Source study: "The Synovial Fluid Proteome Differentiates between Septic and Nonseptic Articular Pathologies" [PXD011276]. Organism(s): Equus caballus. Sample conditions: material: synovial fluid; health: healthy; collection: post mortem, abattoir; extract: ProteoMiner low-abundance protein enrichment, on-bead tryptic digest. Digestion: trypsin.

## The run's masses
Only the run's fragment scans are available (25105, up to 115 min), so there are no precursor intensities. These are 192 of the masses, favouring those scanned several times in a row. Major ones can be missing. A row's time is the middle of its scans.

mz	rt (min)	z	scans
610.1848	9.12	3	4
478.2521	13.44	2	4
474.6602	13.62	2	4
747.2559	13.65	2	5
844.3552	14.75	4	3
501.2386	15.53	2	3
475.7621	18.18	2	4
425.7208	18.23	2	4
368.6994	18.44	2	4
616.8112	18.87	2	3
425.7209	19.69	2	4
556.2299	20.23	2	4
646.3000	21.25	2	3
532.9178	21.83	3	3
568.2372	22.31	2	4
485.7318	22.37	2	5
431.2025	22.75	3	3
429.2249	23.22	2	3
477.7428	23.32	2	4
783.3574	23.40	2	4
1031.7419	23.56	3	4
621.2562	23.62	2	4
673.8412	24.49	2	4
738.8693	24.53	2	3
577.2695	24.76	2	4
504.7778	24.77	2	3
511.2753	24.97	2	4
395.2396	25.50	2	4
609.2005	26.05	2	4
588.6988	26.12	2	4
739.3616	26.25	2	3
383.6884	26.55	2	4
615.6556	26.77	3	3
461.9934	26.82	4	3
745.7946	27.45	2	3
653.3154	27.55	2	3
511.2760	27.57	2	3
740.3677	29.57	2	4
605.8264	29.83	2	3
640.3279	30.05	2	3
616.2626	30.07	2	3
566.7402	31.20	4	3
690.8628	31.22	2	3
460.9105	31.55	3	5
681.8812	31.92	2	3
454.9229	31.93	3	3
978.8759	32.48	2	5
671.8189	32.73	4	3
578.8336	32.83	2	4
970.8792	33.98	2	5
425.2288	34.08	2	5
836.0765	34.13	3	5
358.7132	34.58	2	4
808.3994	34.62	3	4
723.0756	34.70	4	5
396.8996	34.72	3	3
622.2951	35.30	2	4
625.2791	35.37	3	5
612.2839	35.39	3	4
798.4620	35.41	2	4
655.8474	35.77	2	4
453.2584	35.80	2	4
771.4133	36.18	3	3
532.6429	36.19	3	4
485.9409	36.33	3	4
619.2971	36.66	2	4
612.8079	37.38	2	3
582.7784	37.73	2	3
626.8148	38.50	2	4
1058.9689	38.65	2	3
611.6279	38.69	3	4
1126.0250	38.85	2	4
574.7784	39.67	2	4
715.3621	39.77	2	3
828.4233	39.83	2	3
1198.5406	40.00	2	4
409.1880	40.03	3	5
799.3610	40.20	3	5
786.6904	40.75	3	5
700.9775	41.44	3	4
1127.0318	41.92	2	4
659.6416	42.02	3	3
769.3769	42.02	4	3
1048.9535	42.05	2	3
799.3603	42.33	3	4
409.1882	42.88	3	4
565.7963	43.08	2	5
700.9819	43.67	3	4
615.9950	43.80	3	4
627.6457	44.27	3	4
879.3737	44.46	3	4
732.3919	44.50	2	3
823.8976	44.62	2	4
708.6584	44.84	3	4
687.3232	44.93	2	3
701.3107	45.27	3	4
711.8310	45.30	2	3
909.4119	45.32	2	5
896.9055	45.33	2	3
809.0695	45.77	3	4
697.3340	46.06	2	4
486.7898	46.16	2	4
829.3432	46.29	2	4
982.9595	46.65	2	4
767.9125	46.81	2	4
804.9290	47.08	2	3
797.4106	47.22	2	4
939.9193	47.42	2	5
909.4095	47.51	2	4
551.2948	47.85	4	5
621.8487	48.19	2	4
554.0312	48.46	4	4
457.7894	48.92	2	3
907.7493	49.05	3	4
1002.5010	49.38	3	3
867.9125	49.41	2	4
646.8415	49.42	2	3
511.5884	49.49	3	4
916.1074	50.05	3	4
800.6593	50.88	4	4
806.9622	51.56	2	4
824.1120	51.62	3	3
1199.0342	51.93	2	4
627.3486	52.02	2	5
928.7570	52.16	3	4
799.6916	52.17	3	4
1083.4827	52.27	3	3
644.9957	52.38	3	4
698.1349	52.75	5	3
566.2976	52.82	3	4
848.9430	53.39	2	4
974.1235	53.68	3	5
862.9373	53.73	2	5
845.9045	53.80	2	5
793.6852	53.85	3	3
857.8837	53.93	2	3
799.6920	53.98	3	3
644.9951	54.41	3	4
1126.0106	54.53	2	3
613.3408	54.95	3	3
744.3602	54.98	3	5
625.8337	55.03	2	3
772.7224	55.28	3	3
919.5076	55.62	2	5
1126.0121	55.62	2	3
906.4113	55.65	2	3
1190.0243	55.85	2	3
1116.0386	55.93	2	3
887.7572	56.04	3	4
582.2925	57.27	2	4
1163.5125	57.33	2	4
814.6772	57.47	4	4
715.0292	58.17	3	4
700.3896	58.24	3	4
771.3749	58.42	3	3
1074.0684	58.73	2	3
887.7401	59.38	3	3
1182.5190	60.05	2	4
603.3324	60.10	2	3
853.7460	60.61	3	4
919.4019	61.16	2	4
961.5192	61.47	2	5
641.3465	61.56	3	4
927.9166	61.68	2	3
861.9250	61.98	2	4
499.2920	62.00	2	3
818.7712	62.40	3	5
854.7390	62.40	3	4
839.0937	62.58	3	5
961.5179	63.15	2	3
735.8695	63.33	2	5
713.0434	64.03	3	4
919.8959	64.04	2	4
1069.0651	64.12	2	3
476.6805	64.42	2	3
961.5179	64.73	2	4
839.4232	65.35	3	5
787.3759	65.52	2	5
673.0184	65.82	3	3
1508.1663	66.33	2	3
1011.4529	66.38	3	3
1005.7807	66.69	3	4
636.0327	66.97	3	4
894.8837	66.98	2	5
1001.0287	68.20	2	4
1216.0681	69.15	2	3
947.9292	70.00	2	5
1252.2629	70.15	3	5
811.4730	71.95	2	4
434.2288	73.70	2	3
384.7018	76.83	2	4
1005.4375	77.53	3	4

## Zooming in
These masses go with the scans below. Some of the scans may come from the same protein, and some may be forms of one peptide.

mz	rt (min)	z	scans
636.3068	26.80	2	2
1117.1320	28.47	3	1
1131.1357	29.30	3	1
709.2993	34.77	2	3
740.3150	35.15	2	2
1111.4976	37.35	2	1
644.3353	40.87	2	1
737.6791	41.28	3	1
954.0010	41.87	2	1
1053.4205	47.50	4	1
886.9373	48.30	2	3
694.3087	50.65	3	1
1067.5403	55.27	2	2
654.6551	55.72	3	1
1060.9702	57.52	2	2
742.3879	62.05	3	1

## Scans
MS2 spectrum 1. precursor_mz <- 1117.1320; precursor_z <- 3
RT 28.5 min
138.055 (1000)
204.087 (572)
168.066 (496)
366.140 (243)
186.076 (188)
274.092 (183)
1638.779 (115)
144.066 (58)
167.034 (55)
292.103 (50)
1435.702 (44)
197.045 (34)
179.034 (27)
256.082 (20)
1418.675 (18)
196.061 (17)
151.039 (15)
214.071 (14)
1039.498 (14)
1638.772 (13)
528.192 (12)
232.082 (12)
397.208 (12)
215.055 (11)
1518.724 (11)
Assigned peaks: no assignments
First choice: no peptide assigned

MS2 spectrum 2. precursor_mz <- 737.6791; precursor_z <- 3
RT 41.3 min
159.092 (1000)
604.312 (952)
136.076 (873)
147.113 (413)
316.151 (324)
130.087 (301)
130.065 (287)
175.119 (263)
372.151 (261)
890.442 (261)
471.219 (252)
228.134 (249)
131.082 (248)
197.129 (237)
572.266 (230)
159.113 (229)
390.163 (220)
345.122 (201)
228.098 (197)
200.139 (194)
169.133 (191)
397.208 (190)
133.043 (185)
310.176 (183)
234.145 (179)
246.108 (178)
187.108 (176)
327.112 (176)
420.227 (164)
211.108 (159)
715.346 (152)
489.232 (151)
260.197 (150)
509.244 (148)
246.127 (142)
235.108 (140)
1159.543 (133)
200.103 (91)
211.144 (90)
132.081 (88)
Assigned peaks: {"y1-NH3": 130.087, "a1": 131.082, "imm. C(cam)": 133.043, "y1": 147.113, "imm. W": 159.092, "int(SV-CO)": 159.113, "int(SV)": 187.108, "int(AQ)": 200.103, "b2-H2O": 228.098, "b2": 246.108, "y2": 260.197, "int(PSC[Carbamidomethyl]-H2O)": 327.112, "int(PSC[Carbamidomethyl])": 345.122, "b4-H2O": 372.151, "b4": 390.163, "y3": 420.227, "b5-H2O": 471.219, "b5": 489.232, "b6-H2O": 572.266, "y5": 604.312, "y6-NH3": 715.346, "y8": 890.442}
First choice: [Carbamidomethyl]-TSGSVTC[Carbamidomethyl]LQSGWSAQPSC[Carbamidomethyl]IK
Probability: 35%
Not ruled out: none in contention
Source protein: Complement factor H (CFH, F7E3H8), if the peptide is right

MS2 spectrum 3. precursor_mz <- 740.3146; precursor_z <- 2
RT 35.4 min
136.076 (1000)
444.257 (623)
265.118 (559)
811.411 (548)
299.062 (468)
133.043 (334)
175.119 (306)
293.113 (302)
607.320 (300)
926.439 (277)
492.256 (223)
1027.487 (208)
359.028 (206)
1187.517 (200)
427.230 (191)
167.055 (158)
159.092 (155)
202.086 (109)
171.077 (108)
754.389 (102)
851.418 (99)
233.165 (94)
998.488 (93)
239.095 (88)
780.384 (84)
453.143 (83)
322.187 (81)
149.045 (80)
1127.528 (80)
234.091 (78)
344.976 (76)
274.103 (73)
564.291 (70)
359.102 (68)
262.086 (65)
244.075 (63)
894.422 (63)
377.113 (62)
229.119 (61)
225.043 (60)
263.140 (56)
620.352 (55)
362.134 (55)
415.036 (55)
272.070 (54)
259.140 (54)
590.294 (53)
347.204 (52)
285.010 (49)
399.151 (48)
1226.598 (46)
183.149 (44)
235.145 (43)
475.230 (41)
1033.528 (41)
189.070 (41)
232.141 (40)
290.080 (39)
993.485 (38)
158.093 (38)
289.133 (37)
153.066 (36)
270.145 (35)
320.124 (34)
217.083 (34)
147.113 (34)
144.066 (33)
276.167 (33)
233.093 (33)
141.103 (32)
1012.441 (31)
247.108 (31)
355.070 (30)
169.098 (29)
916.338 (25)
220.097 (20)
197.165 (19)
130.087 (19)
Assigned peaks: {"imm. C(cam)": 133.043, "imm. Y": 136.076, "int(PA-CO)": 141.103, "y1-NH3": 158.093, "int(PA)": 169.098, "y1": 175.119, "int(TN[Deamidated])": 217.083, "int(C[Carbamidomethyl]T-CO)": 234.091, "int(C[Carbamidomethyl]T-H2O)": 244.075, "y2-NH3": 259.140, "int(C[Carbamidomethyl]T)": 262.086, "a2": 265.118, "int(PAT)": 270.145, "int(EC[Carbamidomethyl]-H2O)": 272.070, "int(TN[Deamidated]G)": 274.103, "y2": 276.167, "int(EC[Carbamidomethyl])": 290.080, "b2": 293.113, "int(N[Deamidated]GF)": 320.124, "y3": 347.204, "int(C[Carbamidomethyl]TN[Deamidated]-H2O)": 359.102, "int(C[Carbamidomethyl]TN[Deamidated])": 377.113, "y4-NH3": 427.230, "y4": 444.257, "b3": 453.143, "y5-NH3": 590.294, "y5": 607.320, "y6": 754.389, "y7": 811.411, "y8": 926.439, "y9": 1027.487, "y10": 1187.517}
First choice: YEC[Carbamidomethyl]TN[Deamidated]GFYPATR
Probability: 99%
Not ruled out: none in contention
Source protein: Complement factor H (CFH, F7E3H8)

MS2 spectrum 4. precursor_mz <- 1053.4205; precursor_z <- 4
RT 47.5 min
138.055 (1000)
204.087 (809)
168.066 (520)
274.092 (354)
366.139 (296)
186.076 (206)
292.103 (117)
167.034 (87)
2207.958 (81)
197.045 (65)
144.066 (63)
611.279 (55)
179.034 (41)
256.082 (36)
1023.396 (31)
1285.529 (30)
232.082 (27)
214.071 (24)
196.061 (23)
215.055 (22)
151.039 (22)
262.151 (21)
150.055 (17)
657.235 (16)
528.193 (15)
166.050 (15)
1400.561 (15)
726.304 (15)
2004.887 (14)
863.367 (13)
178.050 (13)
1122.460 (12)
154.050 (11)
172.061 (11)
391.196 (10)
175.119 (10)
Assigned peaks: {"HexNAc fragment oxonium": 138.055, "HexNAc fragment oxonium": 144.066, "HexNAc-2H2O oxonium": 168.066, "y1": 175.119, "HexNAc-H2O oxonium": 186.076, "HexNAc oxonium": 204.087, "y2": 262.151, "NeuAc-H2O oxonium": 274.092, "NeuAc oxonium": 292.103, "HexHexNAc oxonium": 366.139, "b3": 391.196, "Hex2HexNAc oxonium": 528.193, "y5": 611.279, "HexHexNAcNeuAc oxonium": 657.235, "y6": 726.304, "y7": 863.367, "y8": 1023.396, "y9": 1122.460, "y10": 1285.529, "y11": 1400.561, "Y0": 2004.887, "Y1": 2207.958}
First choice: LN[Glycan:HexNAc4Hex5NeuAc2]YTLDYVC[Carbamidomethyl]HDGYESR isolated at M+1
Probability: 90%
Not ruled out: none in contention
Source protein: Complement factor H (CFH, F7E3H8)

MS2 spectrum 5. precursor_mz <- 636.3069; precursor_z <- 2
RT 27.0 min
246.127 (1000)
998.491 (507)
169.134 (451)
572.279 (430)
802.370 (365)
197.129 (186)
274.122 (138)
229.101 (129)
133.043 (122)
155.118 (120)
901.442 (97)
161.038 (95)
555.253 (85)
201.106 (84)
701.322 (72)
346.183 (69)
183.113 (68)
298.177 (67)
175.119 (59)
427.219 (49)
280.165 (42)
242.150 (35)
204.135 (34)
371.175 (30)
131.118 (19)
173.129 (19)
Assigned peaks: {"a1": 133.043, "int(PV-CO)": 169.134, "y1": 175.119, "int(PV)": 197.129, "a2": 246.127, "b2": 274.122, "int(PVT-H2O)": 280.165, "int(PVT)": 298.177, "y3": 346.183, "b3": 371.175, "int(PVTE)": 427.219, "y5-NH3": 555.253, "y5": 572.279, "y6": 701.322, "y7": 802.370, "y8": 901.442, "y9": 998.491}
First choice: C[Carbamidomethyl]LPVTEPENGR
Probability: 99%
Not ruled out: none in contention
Source protein: Complement factor H (CFH, F7E3H8)

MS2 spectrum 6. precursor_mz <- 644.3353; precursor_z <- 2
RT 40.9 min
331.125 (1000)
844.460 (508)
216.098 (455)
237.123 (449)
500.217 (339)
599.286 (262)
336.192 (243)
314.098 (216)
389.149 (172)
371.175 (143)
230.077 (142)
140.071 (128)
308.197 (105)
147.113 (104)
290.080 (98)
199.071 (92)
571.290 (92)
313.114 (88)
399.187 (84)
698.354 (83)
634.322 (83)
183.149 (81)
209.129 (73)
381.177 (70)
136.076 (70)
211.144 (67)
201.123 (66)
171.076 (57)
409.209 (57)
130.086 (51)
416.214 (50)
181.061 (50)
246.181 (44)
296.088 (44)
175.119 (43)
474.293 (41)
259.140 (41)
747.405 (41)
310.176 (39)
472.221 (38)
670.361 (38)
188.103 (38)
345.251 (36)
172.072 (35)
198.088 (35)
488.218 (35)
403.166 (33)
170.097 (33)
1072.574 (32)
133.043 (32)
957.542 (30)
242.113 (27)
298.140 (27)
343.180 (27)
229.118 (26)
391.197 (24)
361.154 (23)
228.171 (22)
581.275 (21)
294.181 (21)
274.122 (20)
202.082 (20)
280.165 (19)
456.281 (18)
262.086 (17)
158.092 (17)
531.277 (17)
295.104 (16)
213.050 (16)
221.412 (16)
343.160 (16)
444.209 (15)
Assigned peaks: {"y1-NH3": 130.086, "imm. C(cam)": 133.043, "y1": 147.113, "int(IP-CO)": 183.149, "a2": 188.103, "b2-H2O": 198.088, "b2-NH3": 199.071, "int(DI-CO)": 201.123, "int(ND-CO)": 202.082, "int(IP)": 211.144, "b2": 216.098, "y2-H2O": 228.171, "int(DI)": 229.118, "int(ND)": 230.077, "y2": 246.181, "int(C[Carbamidomethyl]E-CO)": 262.086, "int(LC[Carbamidomethyl])": 274.122, "int(C[Carbamidomethyl]E)": 290.080, "b3-H2O": 313.114, "b3-NH3": 314.098, "b3": 331.125, "int(NDI)": 343.160, "y3": 345.251, "int(PLC[Carbamidomethyl])": 371.175, "int(C[Carbamidomethyl]EV)": 389.149, "int(LC[Carbamidomethyl]E)": 403.166, "a4": 416.214, "b4": 444.209, "y4-H2O": 456.281, "y4": 474.293, "int(C[Carbamidomethyl]EVV)": 488.218, "int(PLC[Carbamidomethyl]E)": 500.217, "int(PLC[Carbamidomethyl]EV)": 599.286, "y5": 634.322, "int(PLC[Carbamidomethyl]EVV)": 698.354, "y6": 747.405, "y7": 844.460, "y8": 957.542, "y9": 1072.574}
First choice: TNDIPLC[Carbamidomethyl]EVVK
Probability: 99%
Not ruled out: none in contention
Source protein: Complement factor H (CFH, F7E3H8)

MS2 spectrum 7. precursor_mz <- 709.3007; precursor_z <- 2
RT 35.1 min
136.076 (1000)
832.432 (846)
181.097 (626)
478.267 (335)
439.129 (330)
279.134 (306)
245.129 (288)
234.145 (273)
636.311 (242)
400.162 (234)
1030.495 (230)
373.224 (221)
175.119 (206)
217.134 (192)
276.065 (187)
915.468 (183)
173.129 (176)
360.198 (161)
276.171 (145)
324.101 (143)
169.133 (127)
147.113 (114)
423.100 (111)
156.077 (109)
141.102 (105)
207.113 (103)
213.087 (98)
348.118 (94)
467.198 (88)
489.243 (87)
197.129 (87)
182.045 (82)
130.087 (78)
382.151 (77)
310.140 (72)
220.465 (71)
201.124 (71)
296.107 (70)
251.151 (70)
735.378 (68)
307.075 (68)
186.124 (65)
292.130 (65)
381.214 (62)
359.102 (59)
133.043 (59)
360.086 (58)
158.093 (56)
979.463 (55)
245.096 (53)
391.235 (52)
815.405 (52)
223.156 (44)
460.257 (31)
Assigned peaks: {"imm. C(cam)": 133.043, "imm. Y": 136.076, "y1-NH3": 158.093, "y1": 175.119, "a2": 296.107, "b2": 324.101, "y3": 360.198, "int(C[Carbamidomethyl]DM[Oxidation])": 423.100, "b3": 439.129, "y4": 489.243, "y5": 636.311, "y6": 735.378, "y7-NH3": 815.405, "y7": 832.432, "y8-CH4SO": 915.468, "y8": 979.463, "y9-CH4SO": 1030.495}
First choice: YC[Carbamidomethyl]DM[Oxidation]PVFENAR
Probability: 99%
Not ruled out: none in contention
Source protein: Complement factor H (CFH, F7E3H8)

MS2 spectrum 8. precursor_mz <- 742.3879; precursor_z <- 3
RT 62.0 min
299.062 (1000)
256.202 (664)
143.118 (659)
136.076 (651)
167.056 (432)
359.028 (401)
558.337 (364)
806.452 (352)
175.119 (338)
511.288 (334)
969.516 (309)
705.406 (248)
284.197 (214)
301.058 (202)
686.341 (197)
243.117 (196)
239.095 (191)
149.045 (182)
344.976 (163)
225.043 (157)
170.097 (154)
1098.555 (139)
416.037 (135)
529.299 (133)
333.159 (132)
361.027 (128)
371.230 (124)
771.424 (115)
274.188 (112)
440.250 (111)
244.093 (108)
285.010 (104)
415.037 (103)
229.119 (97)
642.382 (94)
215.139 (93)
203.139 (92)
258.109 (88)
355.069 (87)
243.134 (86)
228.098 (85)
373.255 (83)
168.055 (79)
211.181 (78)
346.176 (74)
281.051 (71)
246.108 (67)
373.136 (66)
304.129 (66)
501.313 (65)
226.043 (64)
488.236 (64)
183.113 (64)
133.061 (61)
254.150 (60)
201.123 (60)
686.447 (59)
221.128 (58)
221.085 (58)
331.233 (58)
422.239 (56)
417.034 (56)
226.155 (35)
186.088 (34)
Assigned peaks: {"imm. Y": 136.076, "a1": 143.118, "y1": 175.119, "int(IS-H2O)": 183.113, "int(GQ)": 186.088, "int(IS)": 201.123, "int(LE-CO)": 215.139, "int(SSA-H2O)": 228.098, "int(LD)": 229.119, "int(LE)": 243.134, "int(DQ)": 244.093, "int(SSA)": 246.108, "a2": 256.202, "int(QE)": 258.109, "y2": 274.188, "b2": 284.197, "int(FGQ)": 333.159, "b3": 371.230, "int(DQE)": 373.136, "y3": 373.255, "b4-H2O": 440.250, "y4": 501.313, "b5-H2O": 511.288, "b5": 529.299, "y5": 558.337, "b6": 642.382, "y6": 705.406, "b7": 771.424, "y7": 806.452, "y8": 969.516, "y9": 1098.555}
First choice: [Carbamidomethyl]-LISSALELDQEYTFGQVVR
Probability: 70%
Not ruled out: none in contention
Source protein: Complement factor H (CFH, F7E3H8), if the peptide is right

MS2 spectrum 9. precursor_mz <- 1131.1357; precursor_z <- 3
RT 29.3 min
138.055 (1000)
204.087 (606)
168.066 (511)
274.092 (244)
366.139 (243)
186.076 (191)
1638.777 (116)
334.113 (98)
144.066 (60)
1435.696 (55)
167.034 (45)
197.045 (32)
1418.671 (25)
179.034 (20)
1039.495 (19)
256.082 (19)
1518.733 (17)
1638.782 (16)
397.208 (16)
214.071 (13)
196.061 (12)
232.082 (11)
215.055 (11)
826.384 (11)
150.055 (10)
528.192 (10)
Assigned peaks: no assignments
First choice: not identified

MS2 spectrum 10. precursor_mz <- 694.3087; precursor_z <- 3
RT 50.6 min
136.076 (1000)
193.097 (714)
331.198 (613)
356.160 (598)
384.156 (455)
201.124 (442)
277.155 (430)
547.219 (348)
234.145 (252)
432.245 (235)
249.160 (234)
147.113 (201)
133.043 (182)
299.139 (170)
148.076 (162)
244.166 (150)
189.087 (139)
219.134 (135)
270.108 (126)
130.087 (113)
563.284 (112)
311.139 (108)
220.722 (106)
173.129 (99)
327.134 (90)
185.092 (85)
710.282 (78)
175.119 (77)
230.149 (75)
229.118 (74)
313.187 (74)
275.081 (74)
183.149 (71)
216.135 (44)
Assigned peaks: {"y1-NH3": 130.087, "imm. C(cam)": 133.043, "imm. Y": 136.076, "y1": 147.113, "int(PS)": 185.092, "a1": 193.097, "y2-H2O": 216.135, "y2": 234.145, "int(C[Carbamidomethyl]N)": 275.081, "int(YY-CO)": 299.139, "y3-H2O": 313.187, "int(YY)": 327.134, "y3": 331.198, "a2": 356.160, "b2": 384.156, "y4": 432.245, "b3": 547.219, "b4": 710.282}
First choice: [Carbamidomethyl]-YYYYYC[Carbamidomethyl]NQNFLTPSK
Probability: 70%
Not ruled out: none in contention
Source protein: Complement factor H (CFH, F7E3H8), if the peptide is right

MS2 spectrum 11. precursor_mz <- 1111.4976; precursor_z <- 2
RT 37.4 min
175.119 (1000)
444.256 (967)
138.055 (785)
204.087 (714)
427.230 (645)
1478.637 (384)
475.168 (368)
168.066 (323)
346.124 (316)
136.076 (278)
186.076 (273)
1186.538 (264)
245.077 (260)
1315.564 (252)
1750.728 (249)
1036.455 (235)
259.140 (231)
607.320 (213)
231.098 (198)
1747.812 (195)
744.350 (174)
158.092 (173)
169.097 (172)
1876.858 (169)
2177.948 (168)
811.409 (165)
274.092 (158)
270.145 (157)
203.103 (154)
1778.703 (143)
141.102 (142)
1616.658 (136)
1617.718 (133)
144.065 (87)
Relative to scan 3, the neutral mass is about 742.37 Da heavier. Recurring here: scan 3's y1, y4, y5 and y7.
Assigned peaks: {"imm. Y": 136.076, "int(PA-CO)": 141.102, "y1-NH3": 158.092, "int(PA)": 169.097, "y1": 175.119, "a2": 203.103, "b2": 231.098, "int(ED)": 245.077, "y2-NH3": 259.140, "int(PAT)": 270.145, "b3": 346.124, "y4-NH3": 427.230, "y4": 444.256, "b4": 475.168, "y5": 607.320, "b6": 744.350, "y7": 811.409, "b8": 1036.455, "y10": 1186.538, "y11": 1315.564, "y12": 1478.637, "y13-NH3": 1617.718, "y14": 1747.812, "a14": 1750.728, "b14": 1778.703, "y15": 1876.858}
First choice: TEDEIRYEC[Carbamidomethyl]TNGFYPATR
Probability: 99%
Not ruled out: none in contention
Source protein: Complement factor H (CFH, F7E3H8)

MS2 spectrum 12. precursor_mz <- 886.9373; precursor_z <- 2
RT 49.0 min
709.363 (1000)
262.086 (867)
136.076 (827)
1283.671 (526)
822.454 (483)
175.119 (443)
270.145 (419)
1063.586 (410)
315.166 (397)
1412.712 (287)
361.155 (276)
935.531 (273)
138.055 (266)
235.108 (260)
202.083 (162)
Assigned peaks: {"imm. Y": 136.076, "y1": 175.119, "b2": 262.086, "int(SIN)": 315.166, "b3": 361.155, "y6": 709.363, "y7": 822.454, "y8": 935.531, "y9": 1063.586, "y11": 1283.671, "y12": 1412.712}
First choice: TC[Carbamidomethyl]VEGYQLIGSINYR
Probability: 99%
Not ruled out: none in contention
Source protein: Complement factor H (CFH, F7E3H8)

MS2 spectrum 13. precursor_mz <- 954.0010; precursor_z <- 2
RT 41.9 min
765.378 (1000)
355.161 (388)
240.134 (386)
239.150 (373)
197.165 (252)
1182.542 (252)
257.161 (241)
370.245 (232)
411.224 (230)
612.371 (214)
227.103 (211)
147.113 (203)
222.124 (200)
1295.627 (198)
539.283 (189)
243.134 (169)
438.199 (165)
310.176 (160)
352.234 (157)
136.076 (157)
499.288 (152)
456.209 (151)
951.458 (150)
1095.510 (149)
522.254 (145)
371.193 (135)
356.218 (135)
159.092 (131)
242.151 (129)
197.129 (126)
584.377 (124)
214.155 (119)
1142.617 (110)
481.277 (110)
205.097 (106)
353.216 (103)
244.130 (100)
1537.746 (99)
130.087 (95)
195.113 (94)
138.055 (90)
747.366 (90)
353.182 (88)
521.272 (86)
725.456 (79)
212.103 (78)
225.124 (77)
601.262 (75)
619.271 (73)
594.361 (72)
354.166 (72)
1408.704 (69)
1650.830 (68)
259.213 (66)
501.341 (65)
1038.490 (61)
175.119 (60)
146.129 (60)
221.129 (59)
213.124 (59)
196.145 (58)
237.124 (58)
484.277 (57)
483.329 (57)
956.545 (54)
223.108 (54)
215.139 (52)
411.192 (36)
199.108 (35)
Assigned peaks: {"y1-NH3": 130.087, "imm. Y": 136.076, "y1": 147.113, "imm. W": 159.092, "int(PE-CO)": 199.108, "int(QI-CO)": 214.155, "int(IE-CO)": 215.139, "int(IE-H2O)": 225.124, "int(PE)": 227.103, "b2-H2O": 239.150, "b2-NH3": 240.134, "int(QI)": 242.151, "int(IE)": 243.134, "b2": 257.161, "y2": 310.176, "b3-H2O": 352.234, "int(QIE-H2O)": 353.182, "b3-NH3": 353.216, "int(PEQ)": 355.161, "int(IEI)": 356.218, "b3": 370.245, "int(QIE)": 371.193, "y3": 411.224, "int(PEQT)": 456.209, "b4-H2O": 481.277, "int(QIEI)": 484.277, "b4": 499.288, "y4-H2O": 521.272, "y4-NH3": 522.254, "y4": 539.283, "a5": 584.377, "b5-H2O": 594.361, "b5": 612.371, "int(PEQTY)": 619.271, "b6": 725.456, "y6-H2O": 747.366, "y6": 765.378, "y7": 951.458, "b9": 956.545, "y8": 1038.490, "y9": 1095.510, "b10": 1142.617, "y10": 1182.542, "y11": 1295.627, "y12": 1408.704, "y13": 1537.746, "y14": 1650.830}
First choice: KQIEILSGSWPEQTYK
Probability: 99%
Not ruled out: none in contention
Source protein: Complement factor H (CFH, F7E3H8)

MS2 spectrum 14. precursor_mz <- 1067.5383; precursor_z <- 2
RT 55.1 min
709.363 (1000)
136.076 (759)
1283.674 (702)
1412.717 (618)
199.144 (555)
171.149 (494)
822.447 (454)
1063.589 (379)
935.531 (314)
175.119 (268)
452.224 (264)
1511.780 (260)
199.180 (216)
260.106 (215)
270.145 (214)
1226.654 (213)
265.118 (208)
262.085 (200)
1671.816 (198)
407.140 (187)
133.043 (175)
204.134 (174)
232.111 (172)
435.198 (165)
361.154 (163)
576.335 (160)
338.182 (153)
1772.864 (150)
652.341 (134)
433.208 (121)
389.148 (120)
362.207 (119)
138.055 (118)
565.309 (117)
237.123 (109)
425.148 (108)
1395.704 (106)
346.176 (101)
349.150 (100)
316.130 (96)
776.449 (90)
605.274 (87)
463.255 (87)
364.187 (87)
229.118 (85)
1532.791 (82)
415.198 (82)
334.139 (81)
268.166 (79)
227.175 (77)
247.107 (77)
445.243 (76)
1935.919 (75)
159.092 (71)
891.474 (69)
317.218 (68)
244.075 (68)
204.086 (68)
Compared with scan 12, the neutral mass is about 361.20 Da heavier. The peaks in common include scan 12's y1, y6, y7, y8, y9, y11 and y12.
Assigned peaks: {"imm. C(cam)": 133.043, "imm. Y": 136.076, "a2": 171.149, "y1": 175.119, "b2": 199.144, "int(LI-CO)": 199.180, "int(LI)": 227.175, "int(VE)": 229.118, "int(C[Carbamidomethyl]V-CO)": 232.111, "int(YT-CO)": 237.123, "int(TC[Carbamidomethyl]-H2O)": 244.075, "int(YT-H2O)": 247.107, "int(C[Carbamidomethyl]V)": 260.106, "int(TC[Carbamidomethyl])": 262.085, "int(YT)": 265.118, "y2": 338.182, "int(VYT-H2O)": 346.176, "int(GYQ)": 349.150, "int(TC[Carbamidomethyl]V)": 361.154, "b3": 362.207, "int(VYT)": 364.187, "int(C[Carbamidomethyl]VE)": 389.148, "int(YTC[Carbamidomethyl]-H2O)": 407.140, "int(YTC[Carbamidomethyl])": 425.148, "y3-NH3": 435.198, "b4-H2O": 445.243, "y3": 452.224, "b4": 463.255, "y4": 565.309, "b5-H2O": 605.274, "y5": 652.341, "y6": 709.363, "y7": 822.447, "y8": 935.531, "y9": 1063.589, "y10": 1226.654, "y11": 1283.674, "y12": 1412.717, "y13": 1511.780, "y14": 1671.816, "y15": 1772.864, "y16": 1935.919}
First choice: VVYTC[Carbamidomethyl]VEGYQLIGSINYR
Probability: 99%
Not ruled out: none in contention
Source protein: Complement factor H (CFH, F7E3H8)

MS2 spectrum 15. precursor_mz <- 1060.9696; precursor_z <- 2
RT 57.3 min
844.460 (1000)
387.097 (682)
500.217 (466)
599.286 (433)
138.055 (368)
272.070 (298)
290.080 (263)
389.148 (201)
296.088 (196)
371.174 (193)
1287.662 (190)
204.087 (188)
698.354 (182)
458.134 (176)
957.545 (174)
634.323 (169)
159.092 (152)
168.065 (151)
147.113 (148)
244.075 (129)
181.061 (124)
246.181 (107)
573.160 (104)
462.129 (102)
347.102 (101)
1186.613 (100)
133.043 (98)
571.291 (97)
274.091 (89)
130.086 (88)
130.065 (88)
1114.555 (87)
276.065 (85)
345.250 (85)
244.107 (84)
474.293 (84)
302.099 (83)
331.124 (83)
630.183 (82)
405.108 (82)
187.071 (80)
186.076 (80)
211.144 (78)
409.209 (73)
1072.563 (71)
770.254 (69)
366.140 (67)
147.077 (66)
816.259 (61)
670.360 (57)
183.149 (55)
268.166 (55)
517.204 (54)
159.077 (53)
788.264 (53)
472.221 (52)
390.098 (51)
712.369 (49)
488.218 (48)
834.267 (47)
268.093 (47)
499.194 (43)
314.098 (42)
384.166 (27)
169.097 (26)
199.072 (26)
Relative to scan 6, the neutral mass is about 833.27 Da heavier. Recurring here: scan 6's y1, y2, y3, y4, y5, y7, y8 and y9.
Assigned peaks: {"y1-NH3": 130.086, "imm. C(cam)": 133.043, "y1": 147.113, "int(DA-CO)": 159.077, "imm. W": 159.092, "int(IP-CO)": 183.149, "int(DA)": 187.071, "int(IP)": 211.144, "int(GW)": 244.107, "y2": 246.181, "b2-H2O": 272.070, "int(C[Carbamidomethyl]D)": 276.065, "b2": 290.080, "int(DAD)": 302.099, "int(TND)": 331.124, "y3": 345.250, "int(C[Carbamidomethyl]DA)": 347.102, "int(PLC[Carbamidomethyl])": 371.174, "b3-H2O": 387.097, "int(C[Carbamidomethyl]EV)": 389.148, "b3": 405.108, "b4-H2O": 458.134, "int(C[Carbamidomethyl]DAD)": 462.129, "y4": 474.293, "int(C[Carbamidomethyl]EVV)": 488.218, "int(PLC[Carbamidomethyl]E)": 500.217, "int(WTND)": 517.204, "b5-H2O": 573.160, "int(PLC[Carbamidomethyl]EV)": 599.286, "b6-H2O": 630.183, "y5": 634.323, "int(PLC[Carbamidomethyl]EVV)": 698.354, "b7-H2O": 816.259, "b7": 834.267, "y7": 844.460, "y8": 957.545, "y9": 1072.563, "y10": 1186.613, "y11": 1287.662}
First choice: EC[Carbamidomethyl]DADGWTNDIPLC[Carbamidomethyl]EVVK
Probability: 99%
Not ruled out: none in contention
Source protein: Complement factor H (CFH, F7E3H8)

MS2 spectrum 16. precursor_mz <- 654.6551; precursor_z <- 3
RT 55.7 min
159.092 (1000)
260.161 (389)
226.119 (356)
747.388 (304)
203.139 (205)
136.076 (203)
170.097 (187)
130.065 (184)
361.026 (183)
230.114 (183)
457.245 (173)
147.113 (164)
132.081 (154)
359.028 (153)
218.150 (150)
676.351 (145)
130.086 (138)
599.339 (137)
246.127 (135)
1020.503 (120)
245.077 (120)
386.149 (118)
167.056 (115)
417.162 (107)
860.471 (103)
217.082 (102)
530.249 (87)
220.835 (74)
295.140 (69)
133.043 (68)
Assigned peaks: {"y1-NH3": 130.086, "imm. C(cam)": 133.043, "y1": 147.113, "imm. W": 159.092, "y2": 218.150, "int(PQC[Carbamidomethyl])": 386.149, "int(ATDE)": 417.162, "y6": 676.351, "y7": 747.388, "y8": 860.471, "y9": 1020.503}
First choice: GMWTQLPQC[Carbamidomethyl]IATDELAK
Probability: 90%
Not ruled out: none in contention
Source protein: Complement factor H (CFH, F7E3H8)

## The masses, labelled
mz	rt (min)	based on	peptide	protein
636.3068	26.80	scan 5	C[Carbamidomethyl]LPVTEPENGR	CFH
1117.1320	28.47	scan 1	unknown	-
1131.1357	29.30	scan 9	unknown	-
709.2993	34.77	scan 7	YC[Carbamidomethyl]DM[Oxidation]PVFENAR	CFH
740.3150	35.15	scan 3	YEC[Carbamidomethyl]TN[Deamidated]GFYPATR	CFH
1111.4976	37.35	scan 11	TEDEIRYEC[Carbamidomethyl]TNGFYPATR	CFH
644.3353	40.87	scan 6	TNDIPLC[Carbamidomethyl]EVVK	CFH
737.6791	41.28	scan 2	[Carbamidomethyl]-TSGSVTC[Carbamidomethyl]LQSGWSAQPSC[Carbamidomethyl]IK (only a guess)	CFH, if the peptide is right
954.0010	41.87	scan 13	KQIEILSGSWPEQTYK	CFH
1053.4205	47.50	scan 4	LN[Glycan:HexNAc4Hex5NeuAc2]YTLDYVC[Carbamidomethyl]HDGYESR isolated at M+1	CFH
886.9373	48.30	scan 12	TC[Carbamidomethyl]VEGYQLIGSINYR	CFH
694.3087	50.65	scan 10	[Carbamidomethyl]-YYYYYC[Carbamidomethyl]NQNFLTPSK (uncertain)	CFH, if the peptide is right
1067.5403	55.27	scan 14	VVYTC[Carbamidomethyl]VEGYQLIGSINYR	CFH
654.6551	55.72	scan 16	GMWTQLPQC[Carbamidomethyl]IATDELAK	CFH
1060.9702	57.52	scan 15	EC[Carbamidomethyl]DADGWTNDIPLC[Carbamidomethyl]EVVK	CFH
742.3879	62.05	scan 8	[Carbamidomethyl]-LISSALELDQEYTFGQVVR (uncertain)	CFH, if the peptide is right

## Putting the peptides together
- Scans 3, 4, 5, 6, 7, 11, 12, 13, 14, 15 and 16: 11 peptides of Complement factor H (CFH, F7E3H8). These scans cover residues 36-51, 118-164, 294-311, 516-526, 536-551 and 744-760 of its 1192 residues. Scans 2, 8 and 10 may belong here too.